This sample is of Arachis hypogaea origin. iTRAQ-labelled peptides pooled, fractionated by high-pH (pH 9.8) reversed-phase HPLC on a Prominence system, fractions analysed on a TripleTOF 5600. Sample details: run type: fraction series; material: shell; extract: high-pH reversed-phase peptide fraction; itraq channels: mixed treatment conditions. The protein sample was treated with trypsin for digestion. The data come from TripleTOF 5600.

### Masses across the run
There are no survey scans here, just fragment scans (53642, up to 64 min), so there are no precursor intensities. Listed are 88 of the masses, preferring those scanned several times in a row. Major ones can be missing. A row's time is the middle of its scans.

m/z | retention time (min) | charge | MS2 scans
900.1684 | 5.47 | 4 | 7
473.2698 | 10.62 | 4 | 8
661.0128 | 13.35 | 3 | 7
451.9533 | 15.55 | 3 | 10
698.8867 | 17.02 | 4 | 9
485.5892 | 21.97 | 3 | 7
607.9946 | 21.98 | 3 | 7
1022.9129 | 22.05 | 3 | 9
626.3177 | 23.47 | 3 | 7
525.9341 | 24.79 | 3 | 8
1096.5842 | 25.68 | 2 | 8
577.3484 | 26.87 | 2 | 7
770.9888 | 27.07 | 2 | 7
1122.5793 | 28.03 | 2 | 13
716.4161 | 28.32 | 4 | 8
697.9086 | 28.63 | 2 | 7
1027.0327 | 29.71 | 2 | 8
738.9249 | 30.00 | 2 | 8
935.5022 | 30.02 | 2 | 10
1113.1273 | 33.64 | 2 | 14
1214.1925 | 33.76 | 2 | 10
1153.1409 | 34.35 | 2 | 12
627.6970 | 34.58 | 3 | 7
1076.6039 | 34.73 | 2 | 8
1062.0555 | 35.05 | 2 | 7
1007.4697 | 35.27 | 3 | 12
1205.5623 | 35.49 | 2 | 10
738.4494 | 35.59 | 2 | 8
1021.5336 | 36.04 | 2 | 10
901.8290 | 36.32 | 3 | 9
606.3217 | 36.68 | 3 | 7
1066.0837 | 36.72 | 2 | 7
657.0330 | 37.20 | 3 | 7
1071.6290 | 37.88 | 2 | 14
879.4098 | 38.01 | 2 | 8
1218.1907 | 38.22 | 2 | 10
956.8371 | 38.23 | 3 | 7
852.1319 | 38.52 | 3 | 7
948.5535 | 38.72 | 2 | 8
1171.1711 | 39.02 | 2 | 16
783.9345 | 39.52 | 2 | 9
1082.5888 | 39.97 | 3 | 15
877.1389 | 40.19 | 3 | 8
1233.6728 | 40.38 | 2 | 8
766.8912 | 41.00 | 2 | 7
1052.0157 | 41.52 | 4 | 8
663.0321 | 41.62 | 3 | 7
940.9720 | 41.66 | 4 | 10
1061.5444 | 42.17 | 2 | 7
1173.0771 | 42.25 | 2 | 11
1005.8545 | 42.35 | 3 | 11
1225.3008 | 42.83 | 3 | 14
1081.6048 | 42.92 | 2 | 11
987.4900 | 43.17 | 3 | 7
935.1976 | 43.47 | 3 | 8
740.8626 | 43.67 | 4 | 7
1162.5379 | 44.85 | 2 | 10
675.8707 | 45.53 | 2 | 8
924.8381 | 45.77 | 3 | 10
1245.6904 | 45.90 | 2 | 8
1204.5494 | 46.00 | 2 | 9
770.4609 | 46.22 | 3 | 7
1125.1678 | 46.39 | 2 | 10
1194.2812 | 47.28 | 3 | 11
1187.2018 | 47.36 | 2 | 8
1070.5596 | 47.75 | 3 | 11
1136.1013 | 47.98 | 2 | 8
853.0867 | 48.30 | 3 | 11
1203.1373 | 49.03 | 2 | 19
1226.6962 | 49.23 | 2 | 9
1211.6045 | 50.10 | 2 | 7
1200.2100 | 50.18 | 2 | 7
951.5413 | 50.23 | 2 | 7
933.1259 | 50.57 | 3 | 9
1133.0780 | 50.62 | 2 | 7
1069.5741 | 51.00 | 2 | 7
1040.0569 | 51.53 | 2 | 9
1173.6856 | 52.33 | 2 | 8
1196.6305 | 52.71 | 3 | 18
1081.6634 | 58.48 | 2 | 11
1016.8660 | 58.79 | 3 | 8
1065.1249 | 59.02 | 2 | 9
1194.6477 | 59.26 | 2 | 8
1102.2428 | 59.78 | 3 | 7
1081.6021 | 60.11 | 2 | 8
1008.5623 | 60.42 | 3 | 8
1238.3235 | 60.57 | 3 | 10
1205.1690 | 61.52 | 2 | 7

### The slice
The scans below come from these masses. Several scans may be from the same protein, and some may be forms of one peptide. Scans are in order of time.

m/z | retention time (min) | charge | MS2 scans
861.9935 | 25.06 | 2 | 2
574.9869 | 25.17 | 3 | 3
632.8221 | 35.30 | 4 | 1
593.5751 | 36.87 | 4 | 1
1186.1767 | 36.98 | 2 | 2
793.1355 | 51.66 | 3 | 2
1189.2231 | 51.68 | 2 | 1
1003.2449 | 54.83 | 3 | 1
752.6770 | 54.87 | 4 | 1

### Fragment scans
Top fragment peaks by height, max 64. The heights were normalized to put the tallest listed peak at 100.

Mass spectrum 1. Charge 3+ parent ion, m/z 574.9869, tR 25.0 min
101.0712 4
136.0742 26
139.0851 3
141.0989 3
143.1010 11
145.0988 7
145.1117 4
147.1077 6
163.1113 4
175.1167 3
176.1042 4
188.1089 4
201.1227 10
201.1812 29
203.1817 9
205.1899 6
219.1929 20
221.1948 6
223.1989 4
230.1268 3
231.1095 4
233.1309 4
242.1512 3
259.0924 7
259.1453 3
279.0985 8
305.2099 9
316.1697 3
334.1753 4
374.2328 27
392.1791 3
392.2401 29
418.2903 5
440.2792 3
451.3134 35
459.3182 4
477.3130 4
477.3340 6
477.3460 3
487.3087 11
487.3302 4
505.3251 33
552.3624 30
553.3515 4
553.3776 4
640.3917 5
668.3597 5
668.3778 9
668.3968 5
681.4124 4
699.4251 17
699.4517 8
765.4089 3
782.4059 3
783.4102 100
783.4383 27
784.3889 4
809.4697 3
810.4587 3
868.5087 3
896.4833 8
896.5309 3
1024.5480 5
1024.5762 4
Best match: (itraq8)-SLYDIQFTK(itraq8), possible, 50%; alternatively (itraq8)-SLYDLQFTK(itraq8), possible, 50%
The I/L forms fit the peaks equally well.
Protein: Carbamoyl phosphate synthase arginine-specific large chain, chloroplastic (Ahy_A03g016899, A0A445E4R0)
Annotation under the best match:
101.0712 4 imm. Q
136.0742 26 imm. Y
139.0851 3 unknown
141.0989 3 unknown
143.1010 11 unknown
145.0988 7 unknown
145.1117 4 unknown
147.1077 6 unknown
163.1113 4 unknown
175.1167 3 unknown
176.1042 4 unknown
188.1089 4 unknown
201.1227 10 unknown
201.1812 29 unknown
203.1817 9 unknown
205.1899 6 unknown
219.1929 20 unknown
221.1948 6 unknown
223.1989 4 unknown
230.1268 3 unknown
231.1095 4 unknown
233.1309 4 unknown
242.1512 3 unknown
259.0924 7 unknown
259.1453 3 unknown
279.0985 8 unknown
305.2099 9 whole tag
316.1697 3 unknown
334.1753 4 unknown
374.2328 27 unknown
392.1791 3 int LYD
392.2401 29 b1
418.2903 5 unknown
440.2792 3 unknown
451.3134 35 y1
459.3182 4 unknown
477.3130 4 unknown
477.3340 6 a2
477.3460 3 unknown
487.3087 11 b2-H2O
487.3302 4 unknown
505.3251 33 b2
552.3624 30 y2
553.3515 4 unknown
553.3776 4 unknown
640.3917 5 a3
668.3597 5 unknown
668.3778 9 b3
668.3968 5 unknown
681.4124 4 y3-H2O
699.4251 17 y3
699.4517 8 unknown
765.4089 3 b4-H2O
782.4059 3 unknown
783.4102 100 b4
783.4383 27 unknown
784.3889 4 unknown
809.4697 3 y4-H2O
810.4587 3 y4-NH3
868.5087 3 unknown
896.4833 8 b5
896.5309 3 unknown
1024.5480 5 b6
1024.5762 4 unknown

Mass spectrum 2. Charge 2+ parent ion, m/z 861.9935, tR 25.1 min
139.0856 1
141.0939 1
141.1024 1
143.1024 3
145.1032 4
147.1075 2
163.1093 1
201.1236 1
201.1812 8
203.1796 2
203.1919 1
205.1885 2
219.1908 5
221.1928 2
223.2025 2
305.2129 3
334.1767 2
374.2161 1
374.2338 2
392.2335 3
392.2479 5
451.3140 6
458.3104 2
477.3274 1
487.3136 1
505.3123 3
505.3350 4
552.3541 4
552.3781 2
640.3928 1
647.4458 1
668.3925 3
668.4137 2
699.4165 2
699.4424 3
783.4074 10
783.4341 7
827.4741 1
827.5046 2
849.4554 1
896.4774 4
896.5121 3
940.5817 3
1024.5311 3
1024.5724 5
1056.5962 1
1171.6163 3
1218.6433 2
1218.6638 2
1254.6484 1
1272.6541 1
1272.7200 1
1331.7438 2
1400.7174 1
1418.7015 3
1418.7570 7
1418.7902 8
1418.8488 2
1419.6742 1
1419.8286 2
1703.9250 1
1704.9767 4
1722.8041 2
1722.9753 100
Best match: (itraq8)-SLYDIQFTK(itraq8), possible, 50%; alternatively (itraq8)-SLYDLQFTK(itraq8), possible, 50%
The I/L forms fit the peaks equally well.
Protein: Carbamoyl phosphate synthase arginine-specific large chain, chloroplastic (Ahy_A03g016899, A0A445E4R0)
Annotation under the best match:
139.0856 1 unknown
141.0939 1 unknown
141.1024 1 unknown
143.1024 3 unknown
145.1032 4 unknown
147.1075 2 unknown
163.1093 1 unknown
201.1236 1 unknown
201.1812 8 unknown
203.1796 2 unknown
203.1919 1 unknown
205.1885 2 unknown
219.1908 5 unknown
221.1928 2 unknown
223.2025 2 unknown
305.2129 3 whole tag
334.1767 2 unknown
374.2161 1 unknown
374.2338 2 unknown
392.2335 3 unknown
392.2479 5 b1
451.3140 6 y1
458.3104 2 unknown
477.3274 1 a2
487.3136 1 b2-H2O
505.3123 3 unknown
505.3350 4 b2
552.3541 4 unknown
552.3781 2 unknown
640.3928 1 a3
647.4458 1 unknown
668.3925 3 b3
668.4137 2 unknown
699.4165 2 unknown
699.4424 3 y3
783.4074 10 b4
783.4341 7 unknown
827.4741 1 unknown
827.5046 2 y4
849.4554 1 unknown
896.4774 4 unknown
896.5121 3 b5
940.5817 3 y5
1024.5311 3 unknown
1024.5724 5 b6
1056.5962 1 unknown
1171.6163 3 b7
1218.6433 2 unknown
1218.6638 2 y7
1254.6484 1 b8-H2O
1272.6541 1 b8
1272.7200 1 unknown
1331.7438 2 y8
1400.7174 1 unknown
1418.7015 3 unknown
1418.7570 7 unknown
1418.7902 8 unknown
1418.8488 2 unknown
1419.6742 1 unknown
1419.8286 2 unknown
1703.9250 1 unknown
1704.9767 4 unknown
1722.8041 2 unknown
1722.9753 100 unknown

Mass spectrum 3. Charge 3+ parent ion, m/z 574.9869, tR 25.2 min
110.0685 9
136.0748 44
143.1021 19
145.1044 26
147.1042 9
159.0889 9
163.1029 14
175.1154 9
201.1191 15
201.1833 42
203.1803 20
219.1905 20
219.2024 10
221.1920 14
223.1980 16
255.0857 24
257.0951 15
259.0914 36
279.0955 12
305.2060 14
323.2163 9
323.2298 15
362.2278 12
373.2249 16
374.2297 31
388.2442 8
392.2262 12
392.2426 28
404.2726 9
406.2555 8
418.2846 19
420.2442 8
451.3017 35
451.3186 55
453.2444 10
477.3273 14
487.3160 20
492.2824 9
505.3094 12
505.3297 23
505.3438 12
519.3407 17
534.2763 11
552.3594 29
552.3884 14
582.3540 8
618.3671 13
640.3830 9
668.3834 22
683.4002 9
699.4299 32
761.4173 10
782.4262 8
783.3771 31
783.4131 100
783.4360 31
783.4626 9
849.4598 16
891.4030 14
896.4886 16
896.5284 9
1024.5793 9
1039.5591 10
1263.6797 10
Best match: (itraq8)-SLYDIQFTK(itraq8), possible, 50%; alternatively (itraq8)-SLYDLQFTK(itraq8), possible, 50%
The I/L forms fit the peaks equally well.
Protein: Carbamoyl phosphate synthase arginine-specific large chain, chloroplastic (Ahy_A03g016899, A0A445E4R0)
Annotation under the best match:
110.0685 9 unknown
136.0748 44 imm. Y
143.1021 19 unknown
145.1044 26 unknown
147.1042 9 unknown
159.0889 9 unknown
163.1029 14 unknown
175.1154 9 unknown
201.1191 15 unknown
201.1833 42 unknown
203.1803 20 unknown
219.1905 20 unknown
219.2024 10 unknown
221.1920 14 unknown
223.1980 16 unknown
255.0857 24 unknown
257.0951 15 unknown
259.0914 36 unknown
279.0955 12 unknown
305.2060 14 unknown
323.2163 9 unknown
323.2298 15 unknown
362.2278 12 unknown
373.2249 16 unknown
374.2297 31 unknown
388.2442 8 unknown
392.2262 12 unknown
392.2426 28 b1
404.2726 9 unknown
406.2555 8 unknown
418.2846 19 unknown
420.2442 8 unknown
451.3017 35 unknown
451.3186 55 y1
453.2444 10 unknown
477.3273 14 a2
487.3160 20 b2-H2O
492.2824 9 unknown
505.3094 12 unknown
505.3297 23 b2
505.3438 12 unknown
519.3407 17 unknown
534.2763 11 unknown
552.3594 29 y2
552.3884 14 unknown
582.3540 8 unknown
618.3671 13 unknown
640.3830 9 a3
668.3834 22 b3
683.4002 9 unknown
699.4299 32 y3
761.4173 10 unknown
782.4262 8 unknown
783.3771 31 unknown
783.4131 100 b4
783.4360 31 unknown
783.4626 9 unknown
849.4598 16 unknown
891.4030 14 unknown
896.4886 16 b5
896.5284 9 unknown
1024.5793 9 b6
1039.5591 10 unknown
1263.6797 10 unknown

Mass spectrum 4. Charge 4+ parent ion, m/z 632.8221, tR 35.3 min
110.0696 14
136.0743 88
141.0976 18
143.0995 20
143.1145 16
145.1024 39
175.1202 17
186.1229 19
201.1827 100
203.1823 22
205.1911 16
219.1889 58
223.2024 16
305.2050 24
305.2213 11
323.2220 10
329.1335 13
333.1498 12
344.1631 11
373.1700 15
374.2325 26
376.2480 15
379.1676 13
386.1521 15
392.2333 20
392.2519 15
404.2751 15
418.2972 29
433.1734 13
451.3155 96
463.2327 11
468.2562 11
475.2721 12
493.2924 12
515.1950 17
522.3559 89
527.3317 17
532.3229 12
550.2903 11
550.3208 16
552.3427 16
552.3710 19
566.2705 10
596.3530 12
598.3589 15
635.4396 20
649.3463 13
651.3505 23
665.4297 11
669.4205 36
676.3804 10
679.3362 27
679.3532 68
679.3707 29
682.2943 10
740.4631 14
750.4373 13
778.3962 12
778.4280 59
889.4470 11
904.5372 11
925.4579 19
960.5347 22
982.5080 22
Best match: (itraq8)-STGEVM(ox)GIDSLYNTAFAK(itraq8), confident, 99%
Protein: Carbamoyl phosphate synthase arginine-specific large chain, chloroplastic (Ahy_A03g016899, A0A445E4R0)
Annotation:
110.0696 14 unknown
136.0743 88 imm. Y
141.0976 18 unknown
143.0995 20 unknown
143.1145 16 unknown
145.1024 39 unknown
175.1202 17 unknown
186.1229 19 unknown
201.1827 100 unknown
203.1823 22 unknown
205.1911 16 unknown
219.1889 58 unknown
223.2024 16 unknown
305.2050 24 unknown
305.2213 11 unknown
323.2220 10 unknown
329.1335 13 unknown
333.1498 12 unknown
344.1631 11 unknown
373.1700 15 int GIDS
374.2325 26 unknown
376.2480 15 unknown
379.1676 13 unknown
386.1521 15 unknown
392.2333 20 unknown
392.2519 15 b1
404.2751 15 unknown
418.2972 29 unknown
433.1734 13 int GEVM(ox)
451.3155 96 y1
463.2327 11 unknown
468.2562 11 unknown
475.2721 12 unknown
493.2924 12 b2
515.1950 17 unknown
522.3559 89 y2
527.3317 17 unknown
532.3229 12 unknown
550.2903 11 unknown
550.3208 16 b3
552.3427 16 unknown
552.3710 19 unknown
566.2705 10 unknown
596.3530 12 unknown
598.3589 15 unknown
635.4396 20 unknown
649.3463 13 unknown
651.3505 23 y9-NH3^2
665.4297 11 unknown
669.4205 36 y3
676.3804 10 unknown
679.3362 27 unknown
679.3532 68 b4
679.3707 29 unknown
682.2943 10 unknown
740.4631 14 y4
750.4373 13 unknown
778.3962 12 unknown
778.4280 59 b5
889.4470 11 unknown
904.5372 11 unknown
925.4579 19 b6
960.5347 22 unknown
982.5080 22 unknown

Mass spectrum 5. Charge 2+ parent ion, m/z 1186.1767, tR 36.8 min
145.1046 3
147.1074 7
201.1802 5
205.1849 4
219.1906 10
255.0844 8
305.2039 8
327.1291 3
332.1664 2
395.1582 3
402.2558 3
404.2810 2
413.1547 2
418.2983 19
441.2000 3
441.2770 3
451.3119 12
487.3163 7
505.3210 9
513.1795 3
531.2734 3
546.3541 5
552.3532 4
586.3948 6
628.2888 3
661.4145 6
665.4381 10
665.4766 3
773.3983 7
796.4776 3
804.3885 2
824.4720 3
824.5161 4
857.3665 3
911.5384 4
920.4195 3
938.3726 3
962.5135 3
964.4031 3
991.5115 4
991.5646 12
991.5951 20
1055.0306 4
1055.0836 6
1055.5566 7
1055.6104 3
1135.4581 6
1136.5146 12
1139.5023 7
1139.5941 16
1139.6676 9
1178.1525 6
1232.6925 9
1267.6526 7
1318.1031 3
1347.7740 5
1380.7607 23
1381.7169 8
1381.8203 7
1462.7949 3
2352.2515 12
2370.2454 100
Best match: (itraq8)-LSVGYSLDQIPNDITK(itraq8), confident, 99%
Protein: a variant or close relative of Carbamoyl phosphate synthase arginine-specific large chain, chloroplastic (Ahy_A03g016899, A0A445E4R0)
Annotation:
145.1046 3 unknown
147.1074 7 unknown
201.1802 5 unknown
205.1849 4 unknown
219.1906 10 unknown
255.0844 8 unknown
305.2039 8 unknown
327.1291 3 unknown
332.1664 2 unknown
395.1582 3 unknown
402.2558 3 unknown
404.2810 2 unknown
413.1547 2 unknown
418.2983 19 b1
441.2000 3 unknown
441.2770 3 unknown
451.3119 12 y1
487.3163 7 b2-H2O
505.3210 9 b2
513.1795 3 unknown
531.2734 3 unknown
546.3541 5 unknown
552.3532 4 y2
586.3948 6 b3-H2O
628.2888 3 unknown
661.4145 6 b4
665.4381 10 y3
665.4766 3 unknown
773.3983 7 unknown
796.4776 3 a5
804.3885 2 unknown
824.4720 3 b5
824.5161 4 unknown
857.3665 3 unknown
911.5384 4 unknown
920.4195 3 unknown
938.3726 3 unknown
962.5135 3 unknown
964.4031 3 unknown
991.5115 4 unknown
991.5646 12 y6
991.5951 20 unknown
1055.0306 4 unknown
1055.0836 6 unknown
1055.5566 7 unknown
1055.6104 3 unknown
1135.4581 6 unknown
1136.5146 12 unknown
1139.5023 7 unknown
1139.5941 16 b8
1139.6676 9 unknown
1178.1525 6 unknown
1232.6925 9 y8
1267.6526 7 b9
1318.1031 3 unknown
1347.7740 5 unknown
1380.7607 23 b10
1381.7169 8 unknown
1381.8203 7 unknown
1462.7949 3 unknown
2352.2515 12 unknown
2370.2454 100 unknown

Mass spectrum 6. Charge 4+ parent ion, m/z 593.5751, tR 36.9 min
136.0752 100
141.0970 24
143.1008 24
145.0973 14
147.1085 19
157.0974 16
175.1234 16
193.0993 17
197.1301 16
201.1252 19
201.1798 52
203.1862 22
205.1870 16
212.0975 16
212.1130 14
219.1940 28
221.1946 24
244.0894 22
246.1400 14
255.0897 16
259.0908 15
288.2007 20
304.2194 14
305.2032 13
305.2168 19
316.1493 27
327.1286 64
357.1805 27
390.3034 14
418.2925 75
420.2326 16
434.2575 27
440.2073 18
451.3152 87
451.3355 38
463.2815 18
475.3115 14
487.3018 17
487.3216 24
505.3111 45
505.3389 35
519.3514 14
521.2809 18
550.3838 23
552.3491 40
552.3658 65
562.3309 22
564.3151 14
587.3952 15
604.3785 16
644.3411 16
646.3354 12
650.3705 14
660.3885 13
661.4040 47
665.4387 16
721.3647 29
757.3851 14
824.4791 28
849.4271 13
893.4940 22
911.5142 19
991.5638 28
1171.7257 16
Same neutral mass as scan 5, in a different charge state and at about the same time. Shared peaks include that scan's b1, b4, b5, y1, y2, y3 and y6.
Best match: (itraq8)-LSVGYSLDQIPNDITK(itraq8), probable, 90%
Protein: a variant or close relative of Carbamoyl phosphate synthase arginine-specific large chain, chloroplastic (Ahy_A03g016899, A0A445E4R0)
Annotation:
136.0752 100 imm. Y
141.0970 24 unknown
143.1008 24 unknown
145.0973 14 unknown
147.1085 19 unknown
157.0974 16 unknown
175.1234 16 unknown
193.0993 17 unknown
197.1301 16 unknown
201.1252 19 unknown
201.1798 52 unknown
203.1862 22 unknown
205.1870 16 unknown
212.0975 16 unknown
212.1130 14 unknown
219.1940 28 unknown
221.1946 24 unknown
244.0894 22 unknown
246.1400 14 unknown
255.0897 16 unknown
259.0908 15 unknown
288.2007 20 unknown
304.2194 14 unknown
305.2032 13 unknown
305.2168 19 unknown
316.1493 27 int SLD
327.1286 64 int PND
357.1805 27 unknown
390.3034 14 a1
418.2925 75 b1
420.2326 16 unknown
434.2575 27 unknown
440.2073 18 unknown
451.3152 87 y1
451.3355 38 unknown
463.2815 18 unknown
475.3115 14 unknown
487.3018 17 unknown
487.3216 24 b2-H2O
505.3111 45 unknown
505.3389 35 unknown
519.3514 14 unknown
521.2809 18 unknown
550.3838 23 unknown
552.3491 40 unknown
552.3658 65 y2
562.3309 22 unknown
564.3151 14 unknown
587.3952 15 unknown
604.3785 16 unknown
644.3411 16 unknown
646.3354 12 unknown
650.3705 14 unknown
660.3885 13 unknown
661.4040 47 b4
665.4387 16 y3
721.3647 29 unknown
757.3851 14 unknown
824.4791 28 b5
849.4271 13 unknown
893.4940 22 b6-H2O
911.5142 19 b6
991.5638 28 y6
1171.7257 16 unknown

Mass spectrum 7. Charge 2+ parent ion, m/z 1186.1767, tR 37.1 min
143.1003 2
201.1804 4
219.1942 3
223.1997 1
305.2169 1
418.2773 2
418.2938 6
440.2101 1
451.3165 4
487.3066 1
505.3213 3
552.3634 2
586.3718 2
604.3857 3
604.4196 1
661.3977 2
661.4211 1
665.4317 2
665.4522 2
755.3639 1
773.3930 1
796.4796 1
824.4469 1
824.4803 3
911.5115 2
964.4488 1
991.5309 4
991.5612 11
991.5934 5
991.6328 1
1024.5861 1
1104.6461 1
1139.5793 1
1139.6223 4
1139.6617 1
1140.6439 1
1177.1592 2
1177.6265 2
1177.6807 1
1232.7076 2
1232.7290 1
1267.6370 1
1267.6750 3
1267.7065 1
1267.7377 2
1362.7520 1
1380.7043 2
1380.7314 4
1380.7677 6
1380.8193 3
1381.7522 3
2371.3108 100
The same precursor as scan 5 and at about the same time. The peaks in common include that scan's b5, b9, b10, y1, y2, y3, y6 and y8.
Best match: (itraq8)-LSVGYSLDQIPNDITK(itraq8), confident, 99%
Protein: a variant or close relative of Carbamoyl phosphate synthase arginine-specific large chain, chloroplastic (Ahy_A03g016899, A0A445E4R0)
Annotation:
143.1003 2 unknown
201.1804 4 unknown
219.1942 3 unknown
223.1997 1 unknown
305.2169 1 unknown
418.2773 2 unknown
418.2938 6 b1
440.2101 1 int IPND
451.3165 4 y1
487.3066 1 b2-H2O
505.3213 3 b2
552.3634 2 y2
586.3718 2 b3-H2O
604.3857 3 b3
604.4196 1 unknown
661.3977 2 unknown
661.4211 1 b4
665.4317 2 unknown
665.4522 2 y3
755.3639 1 unknown
773.3930 1 unknown
796.4796 1 a5
824.4469 1 unknown
824.4803 3 b5
911.5115 2 b6
964.4488 1 unknown
991.5309 4 unknown
991.5612 11 y6
991.5934 5 unknown
991.6328 1 unknown
1024.5861 1 b7
1104.6461 1 y7
1139.5793 1 unknown
1139.6223 4 b8
1139.6617 1 unknown
1140.6439 1 unknown
1177.1592 2 precursor-H2O^2
1177.6265 2 unknown
1177.6807 1 unknown
1232.7076 2 y8
1232.7290 1 unknown
1267.6370 1 unknown
1267.6750 3 b9
1267.7065 1 unknown
1267.7377 2 unknown
1362.7520 1 b10-H2O
1380.7043 2 unknown
1380.7314 4 unknown
1380.7677 6 b10
1380.8193 3 unknown
1381.7522 3 unknown
2371.3108 100 precursor

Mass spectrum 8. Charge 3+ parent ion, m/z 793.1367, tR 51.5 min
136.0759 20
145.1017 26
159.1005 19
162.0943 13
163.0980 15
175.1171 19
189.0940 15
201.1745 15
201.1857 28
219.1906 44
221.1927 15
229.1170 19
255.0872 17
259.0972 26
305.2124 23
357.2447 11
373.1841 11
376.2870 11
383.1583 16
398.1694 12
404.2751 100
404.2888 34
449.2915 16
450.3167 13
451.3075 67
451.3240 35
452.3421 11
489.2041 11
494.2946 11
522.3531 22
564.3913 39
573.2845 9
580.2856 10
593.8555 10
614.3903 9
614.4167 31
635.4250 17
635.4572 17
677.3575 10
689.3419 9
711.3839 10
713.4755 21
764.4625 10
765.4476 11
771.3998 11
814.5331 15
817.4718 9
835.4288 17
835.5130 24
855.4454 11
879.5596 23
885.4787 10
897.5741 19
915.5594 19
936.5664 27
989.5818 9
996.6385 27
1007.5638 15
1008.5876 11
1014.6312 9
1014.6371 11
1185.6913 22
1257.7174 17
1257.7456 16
Best match: (itraq8)-VPIVTTVN(deam)GAIATAEAIK(itraq8), probable, 85%
Protein: Carbamoyl phosphate synthase arginine-specific large chain, chloroplastic (Ahy_A03g016899, A0A445E4R0)
Annotation:
136.0759 20 unknown
145.1017 26 unknown
159.1005 19 unknown
162.0943 13 unknown
163.0980 15 unknown
175.1171 19 unknown
189.0940 15 unknown
201.1745 15 unknown
201.1857 28 unknown
219.1906 44 unknown
221.1927 15 unknown
229.1170 19 unknown
255.0872 17 unknown
259.0972 26 unknown
305.2124 23 whole tag
357.2447 11 unknown
373.1841 11 unknown
376.2870 11 a1
383.1583 16 unknown
398.1694 12 unknown
404.2751 100 b1
404.2888 34 unknown
449.2915 16 unknown
450.3167 13 unknown
451.3075 67 unknown
451.3240 35 y1
452.3421 11 unknown
489.2041 11 unknown
494.2946 11 unknown
522.3531 22 unknown
564.3913 39 y2
573.2845 9 unknown
580.2856 10 unknown
593.8555 10 unknown
614.3903 9 unknown
614.4167 31 b3
635.4250 17 unknown
635.4572 17 unknown
677.3575 10 unknown
689.3419 9 unknown
711.3839 10 unknown
713.4755 21 b4
764.4625 10 unknown
765.4476 11 unknown
771.3998 11 unknown
814.5331 15 b5
817.4718 9 unknown
835.4288 17 unknown
835.5130 24 y5
855.4454 11 unknown
879.5596 23 unknown
885.4787 10 unknown
897.5741 19 b6-H2O
915.5594 19 unknown
936.5664 27 y6
989.5818 9 y7-H2O
996.6385 27 b7-H2O
1007.5638 15 unknown
1008.5876 11 unknown
1014.6312 9 unknown
1014.6371 11 b7
1185.6913 22 unknown
1257.7174 17 unknown
1257.7456 16 b10

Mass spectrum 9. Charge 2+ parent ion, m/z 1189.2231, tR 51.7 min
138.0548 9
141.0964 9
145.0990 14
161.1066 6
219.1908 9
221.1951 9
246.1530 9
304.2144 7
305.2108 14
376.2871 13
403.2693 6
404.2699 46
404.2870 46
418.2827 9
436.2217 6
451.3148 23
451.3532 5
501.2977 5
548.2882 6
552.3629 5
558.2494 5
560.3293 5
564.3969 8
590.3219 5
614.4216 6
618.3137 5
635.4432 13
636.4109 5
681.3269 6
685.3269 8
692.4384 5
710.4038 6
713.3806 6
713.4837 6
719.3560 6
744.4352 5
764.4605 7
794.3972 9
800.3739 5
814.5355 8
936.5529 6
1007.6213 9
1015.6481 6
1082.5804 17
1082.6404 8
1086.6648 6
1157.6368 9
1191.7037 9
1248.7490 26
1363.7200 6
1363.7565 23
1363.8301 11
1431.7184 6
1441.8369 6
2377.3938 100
Same neutral mass as scan 8, at another charge and at about the same time. Shared peaks include that scan's b3, b4, b5, y1, y2 and y6.
Best match: (itraq8)-VPIVTTVN(deam)GAIATAEAIK(itraq8), probable, 85%
Protein: Carbamoyl phosphate synthase arginine-specific large chain, chloroplastic (Ahy_A03g016899, A0A445E4R0)
Annotation:
138.0548 9 unknown
141.0964 9 unknown
145.0990 14 unknown
161.1066 6 unknown
219.1908 9 unknown
221.1951 9 unknown
246.1530 9 unknown
304.2144 7 unknown
305.2108 14 whole tag
376.2871 13 a1
403.2693 6 unknown
404.2699 46 unknown
404.2870 46 b1
418.2827 9 unknown
436.2217 6 unknown
451.3148 23 y1
451.3532 5 unknown
501.2977 5 unknown
548.2882 6 unknown
552.3629 5 unknown
558.2494 5 unknown
560.3293 5 unknown
564.3969 8 y2
590.3219 5 unknown
614.4216 6 b3
618.3137 5 unknown
635.4432 13 y3
636.4109 5 unknown
681.3269 6 unknown
685.3269 8 unknown
692.4384 5 unknown
710.4038 6 unknown
713.3806 6 unknown
713.4837 6 b4
719.3560 6 unknown
744.4352 5 unknown
764.4605 7 unknown
794.3972 9 unknown
800.3739 5 unknown
814.5355 8 b5
936.5529 6 y6
1007.6213 9 y7
1015.6481 6 unknown
1082.5804 17 unknown
1082.6404 8 unknown
1086.6648 6 unknown
1157.6368 9 unknown
1191.7037 9 y9
1248.7490 26 y10
1363.7200 6 unknown
1363.7565 23 y11
1363.8301 11 unknown
1431.7184 6 unknown
1441.8369 6 b12
2377.3938 100 precursor

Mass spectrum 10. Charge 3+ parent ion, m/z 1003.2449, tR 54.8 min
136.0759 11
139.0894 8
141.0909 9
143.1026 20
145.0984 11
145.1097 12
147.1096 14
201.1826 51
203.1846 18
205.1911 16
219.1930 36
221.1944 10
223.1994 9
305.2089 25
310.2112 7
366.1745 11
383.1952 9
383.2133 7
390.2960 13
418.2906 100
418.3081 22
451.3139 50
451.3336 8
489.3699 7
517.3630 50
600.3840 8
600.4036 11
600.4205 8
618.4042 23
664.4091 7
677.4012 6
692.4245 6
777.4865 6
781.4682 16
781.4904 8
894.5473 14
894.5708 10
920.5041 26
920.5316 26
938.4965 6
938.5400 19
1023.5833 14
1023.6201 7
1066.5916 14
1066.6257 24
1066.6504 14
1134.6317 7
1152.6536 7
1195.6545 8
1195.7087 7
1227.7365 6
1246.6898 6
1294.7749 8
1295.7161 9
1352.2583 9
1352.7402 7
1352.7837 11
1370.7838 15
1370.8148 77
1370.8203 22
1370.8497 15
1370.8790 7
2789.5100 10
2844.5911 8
Best match: (itraq8)-LVTYLETAVEVDPERPVLIDK(itraq8), confident, 99%
Protein: Carbamoyl phosphate synthase arginine-specific large chain, chloroplastic (Ahy_A03g016899, A0A445E4R0)
Annotation:
136.0759 11 imm. Y
139.0894 8 unknown
141.0909 9 unknown
143.1026 20 unknown
145.0984 11 unknown
145.1097 12 unknown
147.1096 14 unknown
201.1826 51 unknown
203.1846 18 unknown
205.1911 16 unknown
219.1930 36 unknown
221.1944 10 unknown
223.1994 9 unknown
305.2089 25 whole tag
310.2112 7 int PVL
366.1745 11 unknown
383.1952 9 unknown
383.2133 7 unknown
390.2960 13 a1
418.2906 100 b1
418.3081 22 unknown
451.3139 50 y1
451.3336 8 unknown
489.3699 7 a2
517.3630 50 b2
600.3840 8 unknown
600.4036 11 b3-H2O
600.4205 8 unknown
618.4042 23 b3
664.4091 7 unknown
677.4012 6 y9-NH3^2
692.4245 6 unknown
777.4865 6 unknown
781.4682 16 b4
781.4904 8 unknown
894.5473 14 unknown
894.5708 10 b5
920.5041 26 unknown
920.5316 26 unknown
938.4965 6 unknown
938.5400 19 unknown
1023.5833 14 unknown
1023.6201 7 b6
1066.5916 14 unknown
1066.6257 24 unknown
1066.6504 14 unknown
1134.6317 7 unknown
1152.6536 7 unknown
1195.6545 8 y18^2
1195.7087 7 b8
1227.7365 6 unknown
1246.6898 6 unknown
1294.7749 8 b9
1295.7161 9 y20^2
1352.2583 9 unknown
1352.7402 7 unknown
1352.7837 11 unknown
1370.7838 15 unknown
1370.8148 77 unknown
1370.8203 22 y9
1370.8497 15 unknown
1370.8790 7 unknown
2789.5100 10 unknown
2844.5911 8 unknown

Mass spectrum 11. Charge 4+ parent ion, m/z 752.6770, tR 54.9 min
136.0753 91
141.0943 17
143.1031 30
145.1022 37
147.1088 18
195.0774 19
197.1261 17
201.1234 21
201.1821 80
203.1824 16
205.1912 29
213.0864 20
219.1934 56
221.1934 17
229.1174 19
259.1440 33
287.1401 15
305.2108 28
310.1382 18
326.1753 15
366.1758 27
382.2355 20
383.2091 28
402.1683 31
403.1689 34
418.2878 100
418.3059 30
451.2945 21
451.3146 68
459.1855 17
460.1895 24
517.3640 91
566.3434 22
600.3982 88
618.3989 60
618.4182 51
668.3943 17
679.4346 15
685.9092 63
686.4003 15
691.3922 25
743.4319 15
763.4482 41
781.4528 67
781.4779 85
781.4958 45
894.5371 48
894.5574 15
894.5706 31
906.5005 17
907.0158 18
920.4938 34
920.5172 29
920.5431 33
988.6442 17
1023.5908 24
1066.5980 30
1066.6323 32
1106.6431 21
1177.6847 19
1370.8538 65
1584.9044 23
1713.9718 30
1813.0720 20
The same neutral mass as scan 10, in a different charge state and at about the same time. Shared peaks include scan 10's b2, b3, b4, b5 and y1.
Best match: (itraq8)-LVTYLETAVEVDPERPVLIDK(itraq8), confident, 99%
Protein: Carbamoyl phosphate synthase arginine-specific large chain, chloroplastic (Ahy_A03g016899, A0A445E4R0)
Annotation:
136.0753 91 imm. Y
141.0943 17 unknown
143.1031 30 unknown
145.1022 37 unknown
147.1088 18 unknown
195.0774 19 unknown
197.1261 17 unknown
201.1234 21 unknown
201.1821 80 unknown
203.1824 16 unknown
205.1912 29 unknown
213.0864 20 unknown
219.1934 56 unknown
221.1934 17 unknown
229.1174 19 unknown
259.1440 33 unknown
287.1401 15 unknown
305.2108 28 whole tag
310.1382 18 unknown
326.1753 15 unknown
366.1758 27 unknown
382.2355 20 unknown
383.2091 28 unknown
402.1683 31 unknown
403.1689 34 unknown
418.2878 100 unknown
418.3059 30 unknown
451.2945 21 unknown
451.3146 68 y1
459.1855 17 unknown
460.1895 24 unknown
517.3640 91 b2
566.3434 22 y2
600.3982 88 b3-H2O
618.3989 60 unknown
618.4182 51 b3
668.3943 17 unknown
679.4346 15 y3
685.9092 63 y9^2
686.4003 15 unknown
691.3922 25 unknown
743.4319 15 y10^2
763.4482 41 unknown
781.4528 67 unknown
781.4779 85 b4
781.4958 45 unknown
894.5371 48 unknown
894.5574 15 b5
894.5706 31 unknown
906.5005 17 unknown
907.0158 18 y13^2
920.4938 34 unknown
920.5172 29 unknown
920.5431 33 unknown
988.6442 17 y6
1023.5908 24 b6
1066.5980 30 unknown
1066.6323 32 unknown
1106.6431 21 b7-H2O
1177.6847 19 b8-H2O
1370.8538 65 y9
1584.9044 23 y11
1713.9718 30 y12
1813.0720 20 y13

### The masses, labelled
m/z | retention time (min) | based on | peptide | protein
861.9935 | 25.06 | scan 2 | (itraq8)-SLYDIQFTK(itraq8) (I or L uncertain) | Carbamoyl phosphate synthase arginine-specific large chain, chloroplastic (A0A445E4R0)
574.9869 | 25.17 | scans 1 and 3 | (itraq8)-SLYDIQFTK(itraq8) (I or L uncertain) | Carbamoyl phosphate synthase arginine-specific large chain, chloroplastic (A0A445E4R0)
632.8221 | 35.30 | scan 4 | (itraq8)-STGEVM(ox)GIDSLYNTAFAK(itraq8) | Carbamoyl phosphate synthase arginine-specific large chain, chloroplastic (A0A445E4R0)
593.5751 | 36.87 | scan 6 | (itraq8)-LSVGYSLDQIPNDITK(itraq8) | a variant or close relative of Carbamoyl phosphate synthase arginine-specific large chain, chloroplastic (A0A445E4R0)
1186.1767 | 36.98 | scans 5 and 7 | (itraq8)-LSVGYSLDQIPNDITK(itraq8) | a variant or close relative of Carbamoyl phosphate synthase arginine-specific large chain, chloroplastic (A0A445E4R0)
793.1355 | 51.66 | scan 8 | (itraq8)-VPIVTTVN(deam)GAIATAEAIK(itraq8) | Carbamoyl phosphate synthase arginine-specific large chain, chloroplastic (A0A445E4R0)
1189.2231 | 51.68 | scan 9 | (itraq8)-VPIVTTVN(deam)GAIATAEAIK(itraq8) | Carbamoyl phosphate synthase arginine-specific large chain, chloroplastic (A0A445E4R0)
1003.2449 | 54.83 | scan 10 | (itraq8)-LVTYLETAVEVDPERPVLIDK(itraq8) | Carbamoyl phosphate synthase arginine-specific large chain, chloroplastic (A0A445E4R0)
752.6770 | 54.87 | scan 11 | (itraq8)-LVTYLETAVEVDPERPVLIDK(itraq8) | Carbamoyl phosphate synthase arginine-specific large chain, chloroplastic (A0A445E4R0)

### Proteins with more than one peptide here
- Scans 1, 2, 3, 4, 5, 6, 7, 8, 9, 10 and 11: 5 peptides of Carbamoyl phosphate synthase arginine-specific large chain, chloroplastic (Ahy_A03g016899, A0A445E4R0) or of its close relatives.